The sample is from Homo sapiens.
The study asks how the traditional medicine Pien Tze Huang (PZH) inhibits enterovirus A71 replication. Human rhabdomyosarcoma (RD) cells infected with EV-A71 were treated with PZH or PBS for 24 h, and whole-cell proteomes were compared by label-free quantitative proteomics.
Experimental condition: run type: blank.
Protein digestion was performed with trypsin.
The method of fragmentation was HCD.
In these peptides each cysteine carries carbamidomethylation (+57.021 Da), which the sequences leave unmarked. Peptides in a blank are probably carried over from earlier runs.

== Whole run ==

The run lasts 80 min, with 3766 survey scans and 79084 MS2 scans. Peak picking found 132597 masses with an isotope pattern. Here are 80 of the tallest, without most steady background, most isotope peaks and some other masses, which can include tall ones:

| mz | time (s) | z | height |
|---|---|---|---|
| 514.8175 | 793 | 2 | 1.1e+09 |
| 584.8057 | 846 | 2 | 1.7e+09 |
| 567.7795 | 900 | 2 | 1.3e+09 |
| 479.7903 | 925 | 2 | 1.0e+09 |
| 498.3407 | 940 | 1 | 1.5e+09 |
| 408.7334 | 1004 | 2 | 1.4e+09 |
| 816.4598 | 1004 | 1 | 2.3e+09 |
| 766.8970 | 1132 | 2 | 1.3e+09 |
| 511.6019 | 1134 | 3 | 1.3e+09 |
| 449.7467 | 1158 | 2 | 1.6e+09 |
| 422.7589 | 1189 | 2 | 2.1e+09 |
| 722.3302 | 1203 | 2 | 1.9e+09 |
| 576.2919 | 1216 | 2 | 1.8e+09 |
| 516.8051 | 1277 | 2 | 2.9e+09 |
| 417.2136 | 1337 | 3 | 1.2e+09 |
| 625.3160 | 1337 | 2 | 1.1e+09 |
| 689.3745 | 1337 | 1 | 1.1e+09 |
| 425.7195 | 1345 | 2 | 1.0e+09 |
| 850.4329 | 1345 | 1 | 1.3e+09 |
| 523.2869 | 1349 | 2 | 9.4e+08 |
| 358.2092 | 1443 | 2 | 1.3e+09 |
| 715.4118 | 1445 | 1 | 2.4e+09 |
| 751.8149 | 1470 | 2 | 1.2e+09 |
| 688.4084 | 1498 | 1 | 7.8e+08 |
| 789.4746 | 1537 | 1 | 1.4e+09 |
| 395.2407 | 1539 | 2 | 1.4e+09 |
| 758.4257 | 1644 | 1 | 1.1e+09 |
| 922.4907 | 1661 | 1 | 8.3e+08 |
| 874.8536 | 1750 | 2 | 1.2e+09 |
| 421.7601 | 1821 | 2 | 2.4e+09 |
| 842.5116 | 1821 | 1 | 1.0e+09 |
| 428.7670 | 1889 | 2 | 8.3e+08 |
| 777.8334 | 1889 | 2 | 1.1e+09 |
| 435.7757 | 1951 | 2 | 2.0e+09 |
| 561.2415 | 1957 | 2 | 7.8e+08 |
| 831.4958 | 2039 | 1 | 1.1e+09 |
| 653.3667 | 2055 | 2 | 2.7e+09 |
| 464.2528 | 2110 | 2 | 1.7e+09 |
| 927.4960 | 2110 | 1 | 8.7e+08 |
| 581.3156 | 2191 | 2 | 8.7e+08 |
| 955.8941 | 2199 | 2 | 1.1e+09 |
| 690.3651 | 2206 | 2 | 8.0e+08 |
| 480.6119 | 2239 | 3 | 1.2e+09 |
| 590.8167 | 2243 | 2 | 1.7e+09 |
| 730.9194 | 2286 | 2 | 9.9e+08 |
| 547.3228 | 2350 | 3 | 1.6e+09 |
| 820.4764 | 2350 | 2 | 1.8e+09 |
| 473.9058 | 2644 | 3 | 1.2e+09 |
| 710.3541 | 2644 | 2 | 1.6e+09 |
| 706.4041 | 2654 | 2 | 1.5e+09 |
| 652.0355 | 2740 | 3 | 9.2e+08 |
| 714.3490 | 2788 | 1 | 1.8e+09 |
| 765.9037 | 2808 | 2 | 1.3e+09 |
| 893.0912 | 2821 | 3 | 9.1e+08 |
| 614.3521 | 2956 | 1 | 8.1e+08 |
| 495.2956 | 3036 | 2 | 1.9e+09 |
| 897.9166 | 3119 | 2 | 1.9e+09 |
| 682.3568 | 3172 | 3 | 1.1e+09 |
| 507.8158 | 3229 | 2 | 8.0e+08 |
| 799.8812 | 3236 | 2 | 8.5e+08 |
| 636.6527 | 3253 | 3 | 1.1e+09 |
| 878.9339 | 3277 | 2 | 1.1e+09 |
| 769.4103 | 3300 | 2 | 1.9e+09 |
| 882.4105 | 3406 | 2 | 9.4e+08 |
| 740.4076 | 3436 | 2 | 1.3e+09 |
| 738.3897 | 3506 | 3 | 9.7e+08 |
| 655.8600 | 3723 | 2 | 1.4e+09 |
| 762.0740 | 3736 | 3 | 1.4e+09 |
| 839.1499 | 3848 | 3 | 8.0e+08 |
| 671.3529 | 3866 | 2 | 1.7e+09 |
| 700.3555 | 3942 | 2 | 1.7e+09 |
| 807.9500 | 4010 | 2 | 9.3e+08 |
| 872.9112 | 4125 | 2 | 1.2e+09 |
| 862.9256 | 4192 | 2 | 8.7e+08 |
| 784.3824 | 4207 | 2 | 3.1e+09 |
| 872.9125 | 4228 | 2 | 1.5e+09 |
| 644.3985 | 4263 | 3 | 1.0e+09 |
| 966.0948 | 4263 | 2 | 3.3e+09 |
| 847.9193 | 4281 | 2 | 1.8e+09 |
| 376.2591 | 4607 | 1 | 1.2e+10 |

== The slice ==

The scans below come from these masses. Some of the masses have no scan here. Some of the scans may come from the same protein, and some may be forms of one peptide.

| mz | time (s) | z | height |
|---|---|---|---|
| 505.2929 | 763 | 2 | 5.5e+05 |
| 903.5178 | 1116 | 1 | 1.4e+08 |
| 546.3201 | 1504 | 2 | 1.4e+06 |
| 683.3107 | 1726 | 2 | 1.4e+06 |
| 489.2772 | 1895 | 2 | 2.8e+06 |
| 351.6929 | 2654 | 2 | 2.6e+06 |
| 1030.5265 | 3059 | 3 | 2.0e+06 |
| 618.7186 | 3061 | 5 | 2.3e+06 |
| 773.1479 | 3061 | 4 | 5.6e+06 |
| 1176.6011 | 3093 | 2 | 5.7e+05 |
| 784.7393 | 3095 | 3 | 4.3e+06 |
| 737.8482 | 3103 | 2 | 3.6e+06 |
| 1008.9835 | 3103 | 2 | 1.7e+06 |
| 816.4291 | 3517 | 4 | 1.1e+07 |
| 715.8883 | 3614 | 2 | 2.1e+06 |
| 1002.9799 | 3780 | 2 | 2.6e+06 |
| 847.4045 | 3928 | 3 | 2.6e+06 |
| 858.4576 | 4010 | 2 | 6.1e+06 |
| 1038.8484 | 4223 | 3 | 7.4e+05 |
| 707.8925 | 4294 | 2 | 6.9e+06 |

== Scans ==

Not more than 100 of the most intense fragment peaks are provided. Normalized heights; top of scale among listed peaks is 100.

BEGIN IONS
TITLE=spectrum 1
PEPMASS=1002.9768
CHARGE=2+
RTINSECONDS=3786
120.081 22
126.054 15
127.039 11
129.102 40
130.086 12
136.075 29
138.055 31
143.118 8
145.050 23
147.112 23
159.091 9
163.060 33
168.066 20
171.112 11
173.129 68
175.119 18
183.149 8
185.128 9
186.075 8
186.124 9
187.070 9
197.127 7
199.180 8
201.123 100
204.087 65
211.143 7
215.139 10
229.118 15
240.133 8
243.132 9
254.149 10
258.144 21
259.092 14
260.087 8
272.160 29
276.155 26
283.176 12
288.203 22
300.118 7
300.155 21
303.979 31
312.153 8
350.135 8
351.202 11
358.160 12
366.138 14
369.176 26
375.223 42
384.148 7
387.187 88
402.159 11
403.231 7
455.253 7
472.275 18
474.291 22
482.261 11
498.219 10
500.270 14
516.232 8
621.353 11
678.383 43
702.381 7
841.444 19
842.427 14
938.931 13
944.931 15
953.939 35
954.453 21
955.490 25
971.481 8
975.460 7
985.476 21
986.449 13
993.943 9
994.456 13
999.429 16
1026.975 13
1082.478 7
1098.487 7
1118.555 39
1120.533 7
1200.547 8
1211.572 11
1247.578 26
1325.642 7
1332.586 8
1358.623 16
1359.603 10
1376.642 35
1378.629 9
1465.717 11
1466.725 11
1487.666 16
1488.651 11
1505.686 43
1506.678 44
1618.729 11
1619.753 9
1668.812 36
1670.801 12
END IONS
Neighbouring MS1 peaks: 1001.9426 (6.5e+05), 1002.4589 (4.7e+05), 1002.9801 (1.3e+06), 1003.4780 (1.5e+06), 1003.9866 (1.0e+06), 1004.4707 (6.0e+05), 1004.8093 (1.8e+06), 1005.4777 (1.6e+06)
Assigned peaks: 147.112 (y1) | 276.155 (y2) | 375.223 (y3) | 474.291 (y4) | 678.383 (y6) | 841.444 (y7) | 955.490 (y8) | 1118.555 (y9) | 1376.642 (y11) | 1505.686 (y12) | 201.123 (b2) | 272.160 (b3) | 387.187 (b4) | 500.270 (b5) | 129.102 (y1-H2O) | 130.086 (y1-NH3) | 258.144 (y2-H2O) | 1358.623 (y11-H2O) | 1359.603 (y11-NH3) | 1487.666 (y12-H2O) | 1488.651 (y12-NH3) | 254.149 (b3-H2O) | 369.176 (b4-H2O) | 482.261 (b5-H2O) | 173.129 (a2) | 472.275 (a5) | 994.456 (precursor-NH3++) | 185.128 (int(LA)) | 187.070 (int(AD)) | 215.139 (int(IE-CO)) | 229.118 (int(DI)) | 243.132 (int(IE)) | 259.092 (int(EE)) | 300.155 (int(LAD)) | 358.160 (int(DIE)) | 403.231 (int(GFVV)) | 120.081 (imm F) | 136.075 (imm Y) | 1506.678 (y12 isotope)
Likeliest peptide: SLADIEEEYNYGFVVEK
Probability correct: 0.99

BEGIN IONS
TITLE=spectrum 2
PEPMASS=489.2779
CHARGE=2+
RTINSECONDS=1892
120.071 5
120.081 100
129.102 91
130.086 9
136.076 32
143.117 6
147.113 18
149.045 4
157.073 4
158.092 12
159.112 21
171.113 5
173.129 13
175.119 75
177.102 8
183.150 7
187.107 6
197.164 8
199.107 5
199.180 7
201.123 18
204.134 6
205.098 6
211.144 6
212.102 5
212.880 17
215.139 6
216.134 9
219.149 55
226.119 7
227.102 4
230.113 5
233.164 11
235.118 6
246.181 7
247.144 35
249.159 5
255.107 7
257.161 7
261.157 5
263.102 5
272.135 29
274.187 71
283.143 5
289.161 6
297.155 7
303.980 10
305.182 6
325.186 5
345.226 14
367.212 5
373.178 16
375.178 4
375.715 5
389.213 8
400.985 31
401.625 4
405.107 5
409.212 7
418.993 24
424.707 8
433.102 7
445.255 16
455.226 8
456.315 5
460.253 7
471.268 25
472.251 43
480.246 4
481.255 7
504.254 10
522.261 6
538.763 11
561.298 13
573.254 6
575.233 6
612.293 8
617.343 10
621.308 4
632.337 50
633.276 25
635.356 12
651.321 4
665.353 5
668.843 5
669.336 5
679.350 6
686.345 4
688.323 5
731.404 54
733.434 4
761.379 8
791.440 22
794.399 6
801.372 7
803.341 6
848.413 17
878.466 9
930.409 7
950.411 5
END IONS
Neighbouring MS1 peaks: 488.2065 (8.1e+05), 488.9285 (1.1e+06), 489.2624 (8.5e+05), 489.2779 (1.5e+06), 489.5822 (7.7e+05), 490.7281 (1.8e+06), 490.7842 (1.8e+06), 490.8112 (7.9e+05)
Assigned peaks: 175.119 (y1) | 274.187 (y2) | 345.226 (y3) | 460.253 (y4) | 561.298 (y5) | 632.337 (y6) | 731.404 (y7) | 878.466 (y8) | 247.144 (b2) | 158.092 (y1-NH3) | 257.161 (y2-NH3) | 686.345 (b7-H2O) | 219.149 (a2) | 120.081 (imm F)
Likeliest peptide: VFVATDAVR
Probability correct: 0.99

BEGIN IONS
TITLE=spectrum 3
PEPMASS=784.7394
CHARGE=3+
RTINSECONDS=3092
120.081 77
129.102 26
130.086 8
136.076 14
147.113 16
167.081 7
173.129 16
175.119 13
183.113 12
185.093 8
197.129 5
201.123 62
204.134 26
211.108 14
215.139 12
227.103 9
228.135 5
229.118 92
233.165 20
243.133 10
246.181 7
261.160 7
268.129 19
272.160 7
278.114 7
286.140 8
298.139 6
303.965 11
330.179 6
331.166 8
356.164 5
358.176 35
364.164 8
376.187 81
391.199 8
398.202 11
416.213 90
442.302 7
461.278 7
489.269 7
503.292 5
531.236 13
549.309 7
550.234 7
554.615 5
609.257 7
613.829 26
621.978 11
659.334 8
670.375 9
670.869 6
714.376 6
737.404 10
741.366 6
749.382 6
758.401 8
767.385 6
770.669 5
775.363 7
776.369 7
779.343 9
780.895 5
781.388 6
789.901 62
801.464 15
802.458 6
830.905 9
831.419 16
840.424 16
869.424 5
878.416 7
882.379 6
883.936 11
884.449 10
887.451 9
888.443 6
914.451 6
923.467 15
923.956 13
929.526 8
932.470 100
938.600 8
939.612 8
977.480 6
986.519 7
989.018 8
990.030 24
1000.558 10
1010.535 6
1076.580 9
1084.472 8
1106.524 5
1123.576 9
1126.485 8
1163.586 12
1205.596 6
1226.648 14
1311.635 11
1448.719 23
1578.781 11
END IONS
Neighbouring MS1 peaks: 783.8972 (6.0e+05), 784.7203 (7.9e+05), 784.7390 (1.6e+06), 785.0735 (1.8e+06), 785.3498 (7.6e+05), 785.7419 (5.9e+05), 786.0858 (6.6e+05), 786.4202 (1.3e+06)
Assigned peaks: 147.113 (y1) | 204.134 (y2) | 416.213 (y4) | 531.236 (y5) | 659.334 (y6) | 758.401 (y7) | 887.451 (y8) | 986.519 (y9) | 1123.576 (y10) | 1311.635 (y12) | 741.366 (y14++) | 1578.781 (y15) | 789.901 (y15++) | 840.424 (y16++) | 883.936 (y17++) | 932.470 (y18++) | 989.018 (y19++) | 229.118 (b2) | 376.187 (b3) | 489.269 (b4) | 129.102 (y1-H2O) | 130.086 (y1-NH3) | 398.202 (y4-H2O) | 869.424 (y8-H2O) | 780.895 (y15-H2O++) | 781.388 (y15-NH3++) | 831.419 (y16-H2O++) | 923.467 (y18-H2O++) | 923.956 (y18-NH3++) | 211.108 (b2-H2O) | 358.176 (b3-H2O) | 201.123 (a2) | 461.278 (a4) | 167.081 (int(PS-H2O)) | 185.093 (int(PS)) | 228.135 (int(GLG)) | 233.165 (int(FL-CO)) | 261.160 (int(FL)) | 268.129 (int(PST-H2O)) | 286.140 (int(PST)) | 120.081 (imm F)
Likeliest peptide: EVFLPSTPGLGMHVEVKDPDGK
Probability correct: 0.99

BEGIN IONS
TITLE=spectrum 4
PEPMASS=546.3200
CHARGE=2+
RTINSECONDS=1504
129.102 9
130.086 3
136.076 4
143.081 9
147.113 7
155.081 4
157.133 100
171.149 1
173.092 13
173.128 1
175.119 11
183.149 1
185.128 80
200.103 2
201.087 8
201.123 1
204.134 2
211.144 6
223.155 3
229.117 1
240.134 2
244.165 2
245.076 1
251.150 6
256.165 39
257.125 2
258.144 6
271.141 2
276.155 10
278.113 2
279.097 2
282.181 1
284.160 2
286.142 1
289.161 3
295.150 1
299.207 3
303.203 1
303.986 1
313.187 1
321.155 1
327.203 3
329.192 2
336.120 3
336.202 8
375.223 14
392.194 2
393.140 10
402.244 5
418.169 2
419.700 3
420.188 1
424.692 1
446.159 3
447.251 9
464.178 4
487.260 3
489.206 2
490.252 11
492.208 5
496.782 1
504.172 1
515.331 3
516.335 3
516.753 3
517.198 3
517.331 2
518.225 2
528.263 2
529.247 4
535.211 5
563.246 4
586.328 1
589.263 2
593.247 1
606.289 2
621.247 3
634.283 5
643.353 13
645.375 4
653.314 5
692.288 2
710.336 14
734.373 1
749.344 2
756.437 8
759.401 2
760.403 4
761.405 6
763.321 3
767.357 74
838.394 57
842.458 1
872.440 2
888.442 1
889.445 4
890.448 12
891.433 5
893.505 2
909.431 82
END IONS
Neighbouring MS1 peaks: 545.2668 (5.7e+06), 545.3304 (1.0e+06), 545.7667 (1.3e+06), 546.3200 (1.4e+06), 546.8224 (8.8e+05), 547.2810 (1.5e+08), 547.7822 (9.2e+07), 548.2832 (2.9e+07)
Assigned peaks: 175.119 (y1) | 329.192 (y3) | 487.260 (y5) | 586.328 (y6) | 643.353 (y7) | 756.437 (y8) | 893.505 (y9) | 447.251 (y9++) | 496.782 (y10++) | 336.202 (b3) | 171.149 (a2)
Likeliest peptide: VVHLGVGTPGR
Probability correct: 0.90
Probable co-eluting peptide: ALAAGGYDVEK (2+), giving 147.113 (y1) | 185.128 (b2) | 256.165 (b3) | 276.155 (y2) | 327.203 (b4) | 375.223 (y3) | 490.252 (y4) | 653.314 (y5) | 710.336 (y6) | 767.357 (y7) | 838.394 (y8) | 909.431 (y9)

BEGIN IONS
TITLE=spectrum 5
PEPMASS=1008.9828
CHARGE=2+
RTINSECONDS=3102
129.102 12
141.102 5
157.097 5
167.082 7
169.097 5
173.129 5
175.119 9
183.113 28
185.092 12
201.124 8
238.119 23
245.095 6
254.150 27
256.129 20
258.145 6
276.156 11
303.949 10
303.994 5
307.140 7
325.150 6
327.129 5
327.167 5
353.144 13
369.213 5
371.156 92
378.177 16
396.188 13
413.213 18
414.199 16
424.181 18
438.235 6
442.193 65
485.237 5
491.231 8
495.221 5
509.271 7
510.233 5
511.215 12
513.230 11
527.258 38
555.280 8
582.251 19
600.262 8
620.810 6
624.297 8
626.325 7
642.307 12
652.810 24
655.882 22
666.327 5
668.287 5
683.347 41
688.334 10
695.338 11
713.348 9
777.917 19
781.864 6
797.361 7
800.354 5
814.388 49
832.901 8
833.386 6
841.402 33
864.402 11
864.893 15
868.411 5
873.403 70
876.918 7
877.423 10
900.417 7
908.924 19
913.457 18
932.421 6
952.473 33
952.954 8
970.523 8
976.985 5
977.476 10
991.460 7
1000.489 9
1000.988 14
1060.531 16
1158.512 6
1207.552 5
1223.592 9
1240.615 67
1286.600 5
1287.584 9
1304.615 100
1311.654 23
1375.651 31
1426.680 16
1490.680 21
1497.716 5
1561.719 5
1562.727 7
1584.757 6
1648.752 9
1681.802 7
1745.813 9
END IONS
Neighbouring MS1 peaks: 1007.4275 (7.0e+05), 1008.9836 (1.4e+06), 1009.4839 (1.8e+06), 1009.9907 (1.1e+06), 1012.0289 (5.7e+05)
Assigned peaks: 276.156 (y2) | 413.213 (y3) | 527.258 (y4) | 626.325 (y5) | 683.347 (y6) | 814.388 (y7) | 913.457 (y8) | 1060.531 (y9) | 1207.552 (y10) | 1304.615 (y11) | 652.810 (y11++) | 1375.651 (y12) | 688.334 (y12++) | 1561.719 (y14) | 1648.752 (y15) | 1745.813 (y16) | 873.403 (y16++) | 908.924 (y17++) | 201.124 (b2) | 369.213 (b4) | 642.307 (b7) | 713.348 (b8) | 129.102 (y1-H2O) | 258.145 (y2-H2O) | 396.188 (y3-NH3) | 510.233 (y4-NH3) | 666.327 (y6-NH3) | 797.361 (y7-NH3) | 1240.615 (y11-CH4SO) | 1286.600 (y11-H2O) | 1287.584 (y11-NH3) | 620.810 (y11-CH4SO++) | 1311.654 (y12-CH4SO) | 1426.680 (y13-CH4SO) | 1497.716 (y14-CH4SO) | 1584.757 (y15-CH4SO) | 1681.802 (y16-CH4SO) | 841.402 (y16-CH4SO++) | 864.402 (y16-H2O++) | 864.893 (y16-NH3++) | 876.918 (y17-CH4SO++) | 900.417 (y17-NH3++) | 183.113 (b2-H2O) | 254.150 (b3-H2O) | 438.235 (b5-H2O) | 509.271 (b6-H2O) | 624.297 (b7-H2O) | 695.338 (b8-H2O) | 173.129 (a2) | 976.985 (precursor-CH4SO++) | 141.102 (int(AP-CO)) | 157.097 (int(GV)) | 167.082 (int(PS-H2O)) | 169.097 (int(AP)) | 185.092 (int(PS)) | 238.119 (int(SAP-H2O)) | 245.095 (int(PM[Oxidation])) | 256.129 (int(SAP)) | 327.167 (int(APSA)) | 371.156 (int(PSAD)) | 442.193 (int(PSADA)) | 491.231 (int(PM[Oxidation]FV)) | 877.423 (y17-CH4SO++ isotope) | 1562.727 (y14 isotope)
Likeliest peptide: ISAPSADAPM[Oxidation]FVMGVNHEK
Probability correct: 0.95

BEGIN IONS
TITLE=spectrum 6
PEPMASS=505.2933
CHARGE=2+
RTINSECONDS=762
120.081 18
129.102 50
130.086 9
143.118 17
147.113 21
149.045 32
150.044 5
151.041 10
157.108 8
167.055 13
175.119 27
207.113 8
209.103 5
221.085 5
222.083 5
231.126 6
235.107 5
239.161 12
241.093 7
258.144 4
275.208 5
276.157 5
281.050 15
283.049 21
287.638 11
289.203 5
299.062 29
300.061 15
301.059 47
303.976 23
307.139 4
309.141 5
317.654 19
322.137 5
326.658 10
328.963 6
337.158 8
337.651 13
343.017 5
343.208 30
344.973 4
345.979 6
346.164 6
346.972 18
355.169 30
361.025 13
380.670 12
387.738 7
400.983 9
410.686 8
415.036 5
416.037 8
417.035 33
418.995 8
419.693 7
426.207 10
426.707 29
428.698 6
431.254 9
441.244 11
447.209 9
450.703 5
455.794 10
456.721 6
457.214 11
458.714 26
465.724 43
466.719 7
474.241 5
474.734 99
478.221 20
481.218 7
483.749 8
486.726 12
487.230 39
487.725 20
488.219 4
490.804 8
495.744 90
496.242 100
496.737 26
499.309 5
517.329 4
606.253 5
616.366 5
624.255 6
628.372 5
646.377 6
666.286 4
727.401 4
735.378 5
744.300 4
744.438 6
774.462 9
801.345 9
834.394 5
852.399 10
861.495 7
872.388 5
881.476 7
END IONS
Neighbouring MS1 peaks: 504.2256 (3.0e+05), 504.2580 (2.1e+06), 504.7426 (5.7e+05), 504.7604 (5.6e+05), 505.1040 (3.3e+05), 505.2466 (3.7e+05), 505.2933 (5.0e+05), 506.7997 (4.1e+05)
Assigned peaks: 147.113 (y1) | 276.157 (y2) | 616.366 (y5) | 744.438 (y6) | 881.476 (y7) | 441.244 (y7++) | 129.102 (y1-H2O) | 130.086 (y1-NH3) | 258.144 (y2-H2O) | 727.401 (y6-NH3)
Likeliest peptide: KHQINIEK
Probability correct: 0.85
Could also be: FSKEELKK at M+1 (0.10)
The fragments do not clearly separate these candidates.

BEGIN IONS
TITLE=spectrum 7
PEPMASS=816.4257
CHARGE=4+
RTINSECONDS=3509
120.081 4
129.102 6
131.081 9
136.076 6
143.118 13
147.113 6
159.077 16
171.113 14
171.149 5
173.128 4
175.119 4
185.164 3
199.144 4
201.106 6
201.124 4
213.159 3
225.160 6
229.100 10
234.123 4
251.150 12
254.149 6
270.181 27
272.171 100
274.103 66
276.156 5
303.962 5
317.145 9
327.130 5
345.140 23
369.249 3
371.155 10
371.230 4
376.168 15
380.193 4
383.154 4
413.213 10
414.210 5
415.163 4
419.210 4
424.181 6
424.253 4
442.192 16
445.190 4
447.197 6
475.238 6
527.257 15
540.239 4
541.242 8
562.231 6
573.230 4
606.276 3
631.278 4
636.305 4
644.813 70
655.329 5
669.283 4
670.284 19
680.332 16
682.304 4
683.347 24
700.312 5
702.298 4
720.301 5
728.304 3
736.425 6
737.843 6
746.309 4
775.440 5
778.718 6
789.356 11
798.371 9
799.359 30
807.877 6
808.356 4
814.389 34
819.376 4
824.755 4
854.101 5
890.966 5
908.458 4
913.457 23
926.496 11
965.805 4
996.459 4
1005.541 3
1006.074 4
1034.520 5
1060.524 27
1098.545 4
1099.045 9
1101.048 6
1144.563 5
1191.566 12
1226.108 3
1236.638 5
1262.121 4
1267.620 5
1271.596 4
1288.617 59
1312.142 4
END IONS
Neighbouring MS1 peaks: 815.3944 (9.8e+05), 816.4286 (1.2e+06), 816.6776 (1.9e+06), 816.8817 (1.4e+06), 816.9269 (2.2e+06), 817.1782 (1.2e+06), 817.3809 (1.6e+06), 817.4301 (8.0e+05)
Assigned peaks: 147.113 (y1) | 276.156 (y2) | 413.213 (y3) | 527.257 (y4) | 683.347 (y6) | 814.389 (y7) | 913.457 (y8) | 1060.524 (y9) | 1191.566 (y10) | 1288.617 (y11) | 644.813 (y11++) | 680.332 (y12++) | 737.843 (y13++) | 636.305 (b7) | 129.102 (y1-H2O) | 1271.596 (y11-NH3) | 807.877 (y15-H2O++) | 1098.545 (y21-NH3++) | 274.103 (int(SAD)) | 345.140 (int(SADA)) | 371.155 (int(PSAD)) | 376.168 (int(PMF)) | 380.193 (int(HLQ[Deamidated])) | 415.163 (int(DAPM)) | 442.192 (int(PSADA)) | 475.238 (int(PMFV)) | 606.276 (int(PMFVM)) | 120.081 (imm F) | 1099.045 (y21-NH3++ isotope)
Likeliest peptide: AGAHLQ[Deamidated]GGAKRVIISAPSADAPMFVMGVNHEK at M+2
Probability correct: 0.80
Could also be: AGAHLQGGAKRVIISAPSADAPMFVMGVNHEK at M+3 (0.05)
Deamidation and a 13C precursor both add about 1 Da.

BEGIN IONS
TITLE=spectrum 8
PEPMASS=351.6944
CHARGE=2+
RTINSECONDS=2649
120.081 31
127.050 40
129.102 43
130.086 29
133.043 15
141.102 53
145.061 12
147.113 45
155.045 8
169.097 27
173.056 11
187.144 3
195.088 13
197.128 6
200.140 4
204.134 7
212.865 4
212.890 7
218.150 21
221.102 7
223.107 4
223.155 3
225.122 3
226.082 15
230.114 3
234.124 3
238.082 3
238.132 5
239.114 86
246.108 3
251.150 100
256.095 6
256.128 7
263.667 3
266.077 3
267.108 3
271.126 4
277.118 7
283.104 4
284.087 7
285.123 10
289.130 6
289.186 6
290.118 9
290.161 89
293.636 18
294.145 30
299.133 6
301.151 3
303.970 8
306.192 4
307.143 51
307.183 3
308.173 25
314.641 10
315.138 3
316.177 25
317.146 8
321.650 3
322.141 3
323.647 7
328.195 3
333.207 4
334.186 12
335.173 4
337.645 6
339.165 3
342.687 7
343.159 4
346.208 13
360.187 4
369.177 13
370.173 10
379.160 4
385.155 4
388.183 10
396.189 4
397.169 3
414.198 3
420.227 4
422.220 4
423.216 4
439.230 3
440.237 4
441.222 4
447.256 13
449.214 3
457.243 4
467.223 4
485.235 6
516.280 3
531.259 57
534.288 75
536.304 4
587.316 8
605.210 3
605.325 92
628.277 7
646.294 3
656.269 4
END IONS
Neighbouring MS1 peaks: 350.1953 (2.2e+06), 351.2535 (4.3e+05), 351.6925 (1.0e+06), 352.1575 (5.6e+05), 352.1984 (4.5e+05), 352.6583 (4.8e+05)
Assigned peaks: 147.113 (y1) | 218.150 (y2) | 289.186 (y3) | 346.208 (y4) | 447.256 (y5) | 534.288 (y6) | 605.325 (y7) | 169.097 (b2) | 256.128 (b3) | 414.198 (b5) | 485.235 (b6) | 129.102 (y1-H2O) | 130.086 (y1-NH3) | 200.140 (y2-H2O) | 328.195 (y4-H2O) | 516.280 (y6-H2O) | 587.316 (y7-H2O) | 339.165 (b4-H2O) | 396.189 (b5-H2O) | 467.223 (b6-H2O) | 141.102 (a2) | 457.243 (a6) | 342.687 (precursor-H2O++) | 230.114 (int(TGA)) | 246.108 (int(STG)) | 301.151 (int(TGAA)) | 317.146 (int(ASTG))
Likeliest peptide: PASTGAAK
Probability correct: 0.99

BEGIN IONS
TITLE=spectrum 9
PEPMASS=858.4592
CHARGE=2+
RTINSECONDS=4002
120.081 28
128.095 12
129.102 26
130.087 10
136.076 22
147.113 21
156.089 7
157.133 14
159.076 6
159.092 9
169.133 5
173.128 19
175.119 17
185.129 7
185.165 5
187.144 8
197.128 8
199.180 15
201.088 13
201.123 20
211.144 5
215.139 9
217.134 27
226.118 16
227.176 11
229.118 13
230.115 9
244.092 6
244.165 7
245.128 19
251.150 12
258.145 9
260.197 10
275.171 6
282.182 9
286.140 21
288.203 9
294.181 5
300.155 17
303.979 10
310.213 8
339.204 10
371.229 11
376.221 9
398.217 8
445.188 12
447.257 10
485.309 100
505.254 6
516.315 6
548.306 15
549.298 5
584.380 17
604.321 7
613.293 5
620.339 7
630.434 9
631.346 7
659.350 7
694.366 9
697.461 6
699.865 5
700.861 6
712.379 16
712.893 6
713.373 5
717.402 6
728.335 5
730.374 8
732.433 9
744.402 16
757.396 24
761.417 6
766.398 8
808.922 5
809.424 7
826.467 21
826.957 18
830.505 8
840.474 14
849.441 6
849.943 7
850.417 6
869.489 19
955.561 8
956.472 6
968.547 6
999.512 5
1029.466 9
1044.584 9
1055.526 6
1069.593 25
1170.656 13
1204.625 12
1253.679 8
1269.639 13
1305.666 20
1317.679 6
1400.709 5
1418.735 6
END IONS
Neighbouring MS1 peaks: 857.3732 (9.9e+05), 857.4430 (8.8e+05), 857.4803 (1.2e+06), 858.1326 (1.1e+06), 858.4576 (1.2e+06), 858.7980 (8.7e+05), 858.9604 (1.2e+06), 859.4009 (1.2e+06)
Assigned peaks: 147.113 (y1) | 275.171 (y2) | 376.221 (y3) | 447.257 (y4) | 548.306 (y5) | 732.433 (y7) | 869.489 (y8) | 968.547 (y9) | 1069.593 (y10) | 1170.656 (y11) | 1317.679 (y12) | 659.350 (y12++) | 744.402 (y14++) | 808.922 (y15++) | 229.118 (b2) | 286.140 (b3) | 1055.526 (b10) | 1269.639 (b12) | 129.102 (y1-H2O) | 130.087 (y1-NH3) | 712.379 (b14-H2O++) | 201.123 (a2) | 258.145 (a3) | 849.441 (precursor-H2O++) | 849.943 (precursor-NH3++) | 300.155 (int(EGL)) | 809.424 (y15++ isotope)
Likeliest peptide: VEGLM[Oxidation]TTVHAITATQK
Probability correct: 0.99

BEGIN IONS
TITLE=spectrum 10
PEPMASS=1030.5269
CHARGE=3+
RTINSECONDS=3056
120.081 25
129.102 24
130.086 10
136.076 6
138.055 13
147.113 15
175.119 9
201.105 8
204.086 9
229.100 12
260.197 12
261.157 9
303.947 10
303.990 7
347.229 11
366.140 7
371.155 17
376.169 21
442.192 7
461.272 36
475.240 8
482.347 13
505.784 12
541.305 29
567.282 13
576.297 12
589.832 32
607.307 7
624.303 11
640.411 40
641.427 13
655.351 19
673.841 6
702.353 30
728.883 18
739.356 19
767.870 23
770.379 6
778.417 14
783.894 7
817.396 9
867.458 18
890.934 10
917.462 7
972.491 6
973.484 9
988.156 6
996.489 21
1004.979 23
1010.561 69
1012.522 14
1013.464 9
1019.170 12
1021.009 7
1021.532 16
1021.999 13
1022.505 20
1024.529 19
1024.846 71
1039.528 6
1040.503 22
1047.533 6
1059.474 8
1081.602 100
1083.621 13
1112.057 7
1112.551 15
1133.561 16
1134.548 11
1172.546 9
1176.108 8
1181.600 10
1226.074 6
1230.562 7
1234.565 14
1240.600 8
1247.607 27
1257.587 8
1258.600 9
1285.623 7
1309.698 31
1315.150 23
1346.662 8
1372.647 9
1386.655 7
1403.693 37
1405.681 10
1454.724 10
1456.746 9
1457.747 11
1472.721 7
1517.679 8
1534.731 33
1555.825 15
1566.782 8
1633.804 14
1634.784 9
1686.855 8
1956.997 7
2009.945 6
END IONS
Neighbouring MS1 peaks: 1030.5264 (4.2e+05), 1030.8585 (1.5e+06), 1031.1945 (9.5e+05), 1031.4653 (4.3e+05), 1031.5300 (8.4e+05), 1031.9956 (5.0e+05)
Assigned peaks: 147.113 (y1) | 260.197 (y2) | 347.229 (y3) | 461.272 (y4) | 576.297 (y5) | 739.356 (y6) | 867.458 (y7) | 996.489 (y8) | 1133.561 (y9) | 567.282 (y9++) | 1247.607 (y10) | 624.303 (y10++) | 1346.662 (y11) | 673.841 (y11++) | 1403.693 (y12) | 702.353 (y12++) | 1534.731 (y13) | 767.870 (y13++) | 1633.804 (y14) | 817.396 (y14++) | 890.934 (y15++) | 1004.979 (y17++) | 1040.503 (y18++) | 482.347 (b4) | 640.411 (b6) | 1010.561 (b10) | 505.784 (b10++) | 1081.602 (b11) | 541.305 (b11++) | 589.832 (b12++) | 1309.698 (b13) | 655.351 (b13++) | 1456.746 (b14) | 728.883 (b14++) | 1555.825 (b15) | 778.417 (b15++) | 1686.855 (b16) | 1956.997 (b19) | 1047.533 (b20++) | 1112.057 (b21++) | 1176.108 (b22++) | 1315.150 (b24++) | 129.102 (y1-H2O) | 130.086 (y1-NH3) | 1230.562 (y10-NH3) | 1386.655 (y12-NH3) | 120.081 (b2-NH3++) | 1024.529 (precursor-H2O+++) | 1024.846 (precursor-NH3+++) | 201.105 (int(PM-CO)) | 229.100 (int(PM)) | 371.155 (int(PSAD)) | 376.169 (int(PMF)) | 442.192 (int(PSADA)) | 475.240 (int(PMFV)) | 136.076 (imm Y) | 1112.551 (b21++ isotope) | 1457.747 (b14 isotope)
Likeliest peptide: RVIISAPSADAPMFVMGVNHEKYDNSLK
Probability correct: 0.99

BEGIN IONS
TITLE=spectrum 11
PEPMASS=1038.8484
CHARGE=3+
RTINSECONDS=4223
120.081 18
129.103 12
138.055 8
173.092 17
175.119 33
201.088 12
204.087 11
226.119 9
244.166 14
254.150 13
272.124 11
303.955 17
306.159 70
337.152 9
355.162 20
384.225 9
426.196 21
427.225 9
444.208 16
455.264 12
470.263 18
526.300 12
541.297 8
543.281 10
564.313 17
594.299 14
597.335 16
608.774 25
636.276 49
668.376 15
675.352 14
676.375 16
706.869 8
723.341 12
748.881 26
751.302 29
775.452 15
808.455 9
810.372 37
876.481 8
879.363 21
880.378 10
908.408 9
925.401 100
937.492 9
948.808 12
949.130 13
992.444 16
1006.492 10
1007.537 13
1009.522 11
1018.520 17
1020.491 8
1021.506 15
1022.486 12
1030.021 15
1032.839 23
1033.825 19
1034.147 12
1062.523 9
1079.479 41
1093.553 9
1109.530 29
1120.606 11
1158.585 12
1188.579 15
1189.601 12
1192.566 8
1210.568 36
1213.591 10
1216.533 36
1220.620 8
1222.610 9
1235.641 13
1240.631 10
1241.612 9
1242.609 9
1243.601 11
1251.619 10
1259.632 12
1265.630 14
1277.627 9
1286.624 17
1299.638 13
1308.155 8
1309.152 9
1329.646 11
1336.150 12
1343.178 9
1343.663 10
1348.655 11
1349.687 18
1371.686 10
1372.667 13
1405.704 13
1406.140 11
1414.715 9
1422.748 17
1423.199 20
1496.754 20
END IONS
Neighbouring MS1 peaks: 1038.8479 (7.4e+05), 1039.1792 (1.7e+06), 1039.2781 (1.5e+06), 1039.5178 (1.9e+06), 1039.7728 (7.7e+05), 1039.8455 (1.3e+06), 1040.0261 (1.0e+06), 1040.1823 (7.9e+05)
Assigned peaks: 175.119 (y1) | 306.159 (y2) | 636.276 (y5) | 751.302 (y6) | 879.363 (y7) | 992.444 (y8) | 1079.479 (y9) | 1216.533 (y10) | 608.774 (y10++) | 1093.553 (y18++) | 1286.624 (y21++) | 1336.150 (y22++) | 1371.686 (y23++) | 201.088 (b2) | 272.124 (b3) | 444.208 (b5) | 543.281 (b6) | 1299.638 (b12) | 706.869 (b13++) | 1018.520 (b18++) | 1020.491 (y17-H2O++) | 1213.591 (y20-NH3++) | 1277.627 (y21-H2O++) | 355.162 (b4-H2O) | 426.196 (b5-H2O) | 1009.522 (b18-H2O++) | 173.092 (a2) | 1032.839 (precursor-H2O+++)
Likeliest peptide: EAATAVEQEKEILLEMIHSIQN[Deamidated]SQDMR
Probability correct: 0.99

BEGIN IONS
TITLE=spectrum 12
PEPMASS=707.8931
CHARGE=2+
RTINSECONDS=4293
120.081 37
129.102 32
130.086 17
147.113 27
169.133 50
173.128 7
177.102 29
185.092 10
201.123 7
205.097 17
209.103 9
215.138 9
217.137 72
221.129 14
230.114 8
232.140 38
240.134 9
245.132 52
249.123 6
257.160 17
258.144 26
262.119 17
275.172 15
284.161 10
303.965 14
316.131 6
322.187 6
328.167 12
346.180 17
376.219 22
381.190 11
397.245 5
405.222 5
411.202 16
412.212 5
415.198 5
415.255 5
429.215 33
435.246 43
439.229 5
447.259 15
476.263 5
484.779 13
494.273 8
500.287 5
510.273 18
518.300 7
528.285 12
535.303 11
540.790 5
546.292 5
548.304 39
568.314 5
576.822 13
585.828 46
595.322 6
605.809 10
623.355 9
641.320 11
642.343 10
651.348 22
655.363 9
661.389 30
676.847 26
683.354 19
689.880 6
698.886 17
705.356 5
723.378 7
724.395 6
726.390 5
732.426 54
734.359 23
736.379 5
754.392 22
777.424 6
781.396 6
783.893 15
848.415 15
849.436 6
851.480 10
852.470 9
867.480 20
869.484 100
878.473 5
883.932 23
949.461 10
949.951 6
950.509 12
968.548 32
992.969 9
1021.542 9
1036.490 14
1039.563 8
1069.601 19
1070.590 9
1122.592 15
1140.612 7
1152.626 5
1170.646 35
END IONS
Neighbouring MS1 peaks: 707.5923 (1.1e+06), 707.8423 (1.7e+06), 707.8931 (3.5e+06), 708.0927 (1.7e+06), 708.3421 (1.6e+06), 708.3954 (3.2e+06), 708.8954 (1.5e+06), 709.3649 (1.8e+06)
Relative to scan 9, the neutral mass is about 301.13 Da lighter. The peaks in common include that scan's y3, y4, y5, y7, y8, y9, y10 and y11. Moved by the same mass: that scan's b10 to 754.392 (b7 here).
Assigned peaks: 147.113 (y1) | 275.172 (y2) | 376.219 (y3) | 447.259 (y4) | 548.304 (y5) | 661.389 (y6) | 732.426 (y7) | 869.484 (y8) | 435.246 (y8++) | 968.548 (y9) | 484.779 (y9++) | 1069.601 (y10) | 535.303 (y10++) | 1170.646 (y11) | 585.828 (y11++) | 651.348 (y12++) | 245.132 (b2) | 346.180 (b3) | 546.292 (b5) | 683.354 (b6) | 754.392 (b7) | 867.480 (b8) | 1039.563 (b10) | 1140.612 (b11) | 129.102 (y1-H2O) | 130.086 (y1-NH3) | 257.160 (y2-H2O) | 258.144 (y2-NH3) | 851.480 (y8-H2O) | 476.263 (y9-NH3++) | 576.822 (y11-H2O++) | 642.343 (y12-H2O++) | 328.167 (b3-H2O) | 429.215 (b4-H2O) | 528.285 (b5-H2O) | 736.379 (b7-H2O) | 950.509 (b9-H2O) | 1021.542 (b10-H2O) | 1122.592 (b11-H2O) | 217.137 (a2) | 518.300 (a5) | 655.363 (a6) | 698.886 (precursor-H2O++) | 173.128 (int(TV-CO)) | 201.123 (int(TV)) | 209.103 (int(HA)) | 215.138 (int(IT)) | 230.114 (int(TQ)) | 322.187 (int(HAI)) | 439.229 (int(TTVH))
Likeliest peptide: LMTTVHAITATQK
Probability correct: 0.99

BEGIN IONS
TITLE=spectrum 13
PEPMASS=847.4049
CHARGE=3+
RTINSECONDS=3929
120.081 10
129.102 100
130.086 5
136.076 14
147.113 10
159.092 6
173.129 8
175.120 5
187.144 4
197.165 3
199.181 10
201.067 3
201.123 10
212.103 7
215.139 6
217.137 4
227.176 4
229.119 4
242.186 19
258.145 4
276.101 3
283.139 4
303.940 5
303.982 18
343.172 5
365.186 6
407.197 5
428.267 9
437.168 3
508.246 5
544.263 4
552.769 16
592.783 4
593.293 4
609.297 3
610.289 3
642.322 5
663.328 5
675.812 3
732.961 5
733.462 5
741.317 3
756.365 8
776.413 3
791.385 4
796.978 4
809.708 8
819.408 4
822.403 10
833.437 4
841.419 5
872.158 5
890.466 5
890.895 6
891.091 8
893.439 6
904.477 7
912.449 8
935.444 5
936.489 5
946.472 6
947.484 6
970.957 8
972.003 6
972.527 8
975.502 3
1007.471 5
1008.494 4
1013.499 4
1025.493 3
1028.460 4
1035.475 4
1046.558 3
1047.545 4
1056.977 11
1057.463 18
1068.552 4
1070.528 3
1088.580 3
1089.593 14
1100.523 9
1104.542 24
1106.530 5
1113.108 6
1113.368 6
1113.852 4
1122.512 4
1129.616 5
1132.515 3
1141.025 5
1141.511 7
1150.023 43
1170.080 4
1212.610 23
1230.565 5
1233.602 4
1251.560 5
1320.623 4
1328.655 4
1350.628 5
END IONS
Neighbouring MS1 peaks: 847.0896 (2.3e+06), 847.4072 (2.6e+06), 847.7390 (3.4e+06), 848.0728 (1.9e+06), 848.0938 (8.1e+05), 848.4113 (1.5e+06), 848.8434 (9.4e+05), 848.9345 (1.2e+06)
Assigned peaks: 147.113 (y1) | 407.197 (y3) | 508.246 (y4) | 609.297 (y5) | 756.365 (y6) | 912.449 (y8) | 1013.499 (y9) | 1100.523 (y10) | 1251.560 (y11) | 1350.628 (y12) | 675.812 (y12++) | 935.444 (y17++) | 970.957 (y18++) | 1028.460 (y19++) | 1056.977 (y20++) | 1150.023 (y21++) | 809.708 (y22+++) | 242.186 (b2) | 428.267 (b3) | 129.102 (y1-H2O) | 130.086 (y1-NH3) | 258.145 (y2-H2O) | 1141.025 (y21-H2O++) | 1141.511 (y21-NH3++) | 120.081 (imm F) | 136.076 (imm Y) | 159.092 (imm W)
Likeliest peptide: IKWGDAGAEYVVESTGVFTTMEK with a sodium ion in place of a proton (+21.982 Da); the site is not settled
Probability correct: 0.90

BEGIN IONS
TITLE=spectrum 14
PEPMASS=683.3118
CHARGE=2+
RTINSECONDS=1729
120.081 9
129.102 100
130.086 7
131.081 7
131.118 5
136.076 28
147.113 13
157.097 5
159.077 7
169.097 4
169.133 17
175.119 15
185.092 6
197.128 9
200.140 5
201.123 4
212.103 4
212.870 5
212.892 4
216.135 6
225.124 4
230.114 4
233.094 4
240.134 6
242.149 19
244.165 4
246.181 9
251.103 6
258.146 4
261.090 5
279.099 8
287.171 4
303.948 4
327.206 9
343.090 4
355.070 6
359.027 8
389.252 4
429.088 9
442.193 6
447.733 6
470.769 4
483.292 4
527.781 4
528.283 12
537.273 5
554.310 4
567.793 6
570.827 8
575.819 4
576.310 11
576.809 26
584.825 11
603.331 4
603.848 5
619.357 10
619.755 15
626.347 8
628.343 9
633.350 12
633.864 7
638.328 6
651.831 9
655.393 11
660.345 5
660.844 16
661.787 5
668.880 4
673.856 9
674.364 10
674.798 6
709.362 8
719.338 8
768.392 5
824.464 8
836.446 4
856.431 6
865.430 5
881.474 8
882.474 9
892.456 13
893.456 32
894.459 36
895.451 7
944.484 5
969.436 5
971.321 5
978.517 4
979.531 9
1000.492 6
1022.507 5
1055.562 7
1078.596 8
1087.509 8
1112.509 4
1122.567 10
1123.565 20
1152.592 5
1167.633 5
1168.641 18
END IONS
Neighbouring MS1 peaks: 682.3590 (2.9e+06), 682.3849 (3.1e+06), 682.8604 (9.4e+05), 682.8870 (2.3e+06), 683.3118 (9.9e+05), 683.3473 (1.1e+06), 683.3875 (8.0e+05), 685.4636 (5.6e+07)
Assigned peaks: 175.119 (y1) | 537.273 (y4) | 638.328 (y5) | 709.362 (y6) | 856.431 (y7) | 1000.492 (y9) | 1087.509 (y10) | 279.099 (b2) | 261.090 (b2-H2O) | 251.103 (a2) | 674.798 (precursor-NH3++) | 120.081 (imm F) | 136.076 (imm Y)
Likeliest peptide: YDSGSFATQAYR
Probability correct: 0.90

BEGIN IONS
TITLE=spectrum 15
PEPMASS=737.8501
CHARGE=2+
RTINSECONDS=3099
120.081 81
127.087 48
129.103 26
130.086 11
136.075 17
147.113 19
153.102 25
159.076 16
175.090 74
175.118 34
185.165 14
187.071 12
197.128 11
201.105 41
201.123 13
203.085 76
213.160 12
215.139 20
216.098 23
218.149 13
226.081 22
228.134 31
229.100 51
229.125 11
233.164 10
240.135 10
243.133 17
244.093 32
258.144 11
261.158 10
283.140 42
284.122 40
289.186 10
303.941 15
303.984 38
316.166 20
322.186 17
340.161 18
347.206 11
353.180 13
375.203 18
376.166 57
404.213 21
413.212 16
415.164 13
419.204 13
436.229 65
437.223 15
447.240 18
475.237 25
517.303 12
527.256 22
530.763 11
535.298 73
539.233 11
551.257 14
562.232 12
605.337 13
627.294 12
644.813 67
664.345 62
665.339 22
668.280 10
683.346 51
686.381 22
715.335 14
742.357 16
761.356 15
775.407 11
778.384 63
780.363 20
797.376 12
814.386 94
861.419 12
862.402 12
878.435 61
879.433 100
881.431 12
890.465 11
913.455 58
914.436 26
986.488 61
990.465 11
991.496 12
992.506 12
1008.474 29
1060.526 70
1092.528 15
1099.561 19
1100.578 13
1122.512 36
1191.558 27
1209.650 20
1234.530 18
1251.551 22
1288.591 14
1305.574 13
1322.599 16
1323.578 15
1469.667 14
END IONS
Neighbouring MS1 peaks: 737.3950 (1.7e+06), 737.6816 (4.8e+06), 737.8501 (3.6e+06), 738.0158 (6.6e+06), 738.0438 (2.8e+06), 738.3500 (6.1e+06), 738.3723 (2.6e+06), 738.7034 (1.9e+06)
Relative to scan 5, this peptide measures about 542.27 Da lighter. The two peak together, so the shorter may have broken off the longer in the ion source. The peaks in common include that scan's y3, y4, y6, y7, y8 and y9.
Assigned peaks: 147.113 (y1) | 413.212 (y3) | 527.256 (y4) | 683.346 (y6) | 814.386 (y7) | 913.455 (y8) | 1060.526 (y9) | 530.763 (y9++) | 1191.558 (y10) | 644.813 (y11++) | 187.071 (b2) | 284.122 (b3) | 415.164 (b4) | 562.232 (b5) | 129.103 (y1-H2O) | 130.086 (y1-NH3) | 258.144 (y2-H2O) | 665.339 (y6-H2O) | 159.076 (a2) | 376.166 (int(PMF)) | 475.237 (int(PMFV)) | 120.081 (imm F)
Likeliest peptide: DAPMFVMGVNHEK
Probability correct: 0.99

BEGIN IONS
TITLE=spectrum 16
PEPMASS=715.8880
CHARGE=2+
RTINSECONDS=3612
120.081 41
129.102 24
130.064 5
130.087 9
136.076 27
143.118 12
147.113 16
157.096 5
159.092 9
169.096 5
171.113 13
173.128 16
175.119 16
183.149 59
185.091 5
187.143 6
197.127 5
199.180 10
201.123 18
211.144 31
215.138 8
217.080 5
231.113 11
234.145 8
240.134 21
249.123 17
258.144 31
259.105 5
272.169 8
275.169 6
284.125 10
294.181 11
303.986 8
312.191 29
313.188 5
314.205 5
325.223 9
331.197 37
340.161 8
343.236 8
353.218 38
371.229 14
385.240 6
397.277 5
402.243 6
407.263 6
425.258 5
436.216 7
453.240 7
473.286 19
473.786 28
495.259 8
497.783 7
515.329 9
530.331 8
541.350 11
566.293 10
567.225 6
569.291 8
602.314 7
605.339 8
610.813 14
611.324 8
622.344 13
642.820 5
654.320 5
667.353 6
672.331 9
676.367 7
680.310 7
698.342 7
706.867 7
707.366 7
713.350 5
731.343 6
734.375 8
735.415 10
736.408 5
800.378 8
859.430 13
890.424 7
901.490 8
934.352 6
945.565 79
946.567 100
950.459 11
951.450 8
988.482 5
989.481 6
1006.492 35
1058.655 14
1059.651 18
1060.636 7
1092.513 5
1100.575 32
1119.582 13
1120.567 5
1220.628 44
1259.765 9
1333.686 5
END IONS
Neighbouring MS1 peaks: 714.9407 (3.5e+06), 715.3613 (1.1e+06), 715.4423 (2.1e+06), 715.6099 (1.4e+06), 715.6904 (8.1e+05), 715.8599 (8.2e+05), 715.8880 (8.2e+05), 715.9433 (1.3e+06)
Assigned peaks: 147.113 (y1) | 234.145 (y2) | 331.197 (y3) | 859.430 (y7) | 1006.492 (y8) | 1119.582 (y9) | 1220.628 (y10) | 610.813 (y10++) | 667.353 (y11++) | 211.144 (b2) | 312.191 (b3) | 1100.575 (b9) | 129.102 (y1-H2O) | 130.087 (y1-NH3) | 313.188 (y3-H2O) | 713.350 (y6-H2O) | 988.482 (y8-H2O) | 989.481 (y8-NH3) | 294.181 (b3-H2O) | 407.263 (b4-H2O) | 183.149 (a2) | 707.366 (precursor-NH3++) | 120.081 (imm F)
Likeliest peptide: PITIFQERDPSK
Probability correct: 0.99

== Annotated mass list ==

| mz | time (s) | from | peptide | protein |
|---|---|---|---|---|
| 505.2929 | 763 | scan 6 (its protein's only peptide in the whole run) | KHQINIEK | STX17 (rests on one peptide) |
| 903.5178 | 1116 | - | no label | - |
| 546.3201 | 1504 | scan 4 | VVHLGVGTPGR | CMSS1 |
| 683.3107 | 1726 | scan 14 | YDSGSFATQAYR | KIAA1191 |
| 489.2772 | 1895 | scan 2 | VFVATDAVR | POFUT2 |
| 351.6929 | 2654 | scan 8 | PASTGAAK | GAPDH (or a close relative) |
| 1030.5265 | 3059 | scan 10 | RVIISAPSADAPMFVMGVNHEKYDNSLK | GAPDH |
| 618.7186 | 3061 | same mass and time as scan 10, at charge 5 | RVIISAPSADAPMFVMGVNHEKYDNSLK | GAPDH |
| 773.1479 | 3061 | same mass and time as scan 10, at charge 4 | RVIISAPSADAPMFVMGVNHEKYDNSLK | GAPDH |
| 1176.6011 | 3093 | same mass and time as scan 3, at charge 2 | EVFLPSTPGLGMHVEVKDPDGK | TMED4 |
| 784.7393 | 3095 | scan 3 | EVFLPSTPGLGMHVEVKDPDGK | TMED4 |
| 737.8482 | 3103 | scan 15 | DAPMFVMGVNHEK | GAPDH |
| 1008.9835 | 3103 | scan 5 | ISAPSADAPM[Oxidation]FVMGVNHEK | GAPDH |
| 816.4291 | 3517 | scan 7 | AGAHLQ[Deamidated]GGAKRVIISAPSADAPMFVMGVNHEK at M+2 (uncertain) | GAPDH |
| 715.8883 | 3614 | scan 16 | PITIFQERDPSK | GAPDH |
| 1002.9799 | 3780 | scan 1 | SLADIEEEYNYGFVVEK | MVB12A |
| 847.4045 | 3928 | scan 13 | IKWGDAGAEYVVESTGVFTTMEK + a sodium ion in place of a proton (+21.982 Da) (site open) | GAPDH |
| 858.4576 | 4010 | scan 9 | VEGLM[Oxidation]TTVHAITATQK | GAPDH |
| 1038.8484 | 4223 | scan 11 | EAATAVEQEKEILLEMIHSIQN[Deamidated]SQDMR | BAG2 |
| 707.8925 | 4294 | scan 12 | LMTTVHAITATQK | GAPDH |

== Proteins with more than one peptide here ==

- Scans 5, 7, 8, 9, 10, 12, 13, 15 and 16: 9 peptides of Glyceraldehyde-3-phosphate dehydrogenase (GAPDH, P04406). These scans cover residues 73-145, 171-186 and 208-215 of its 335 residues. 1 of the peptides could also come from a close relative.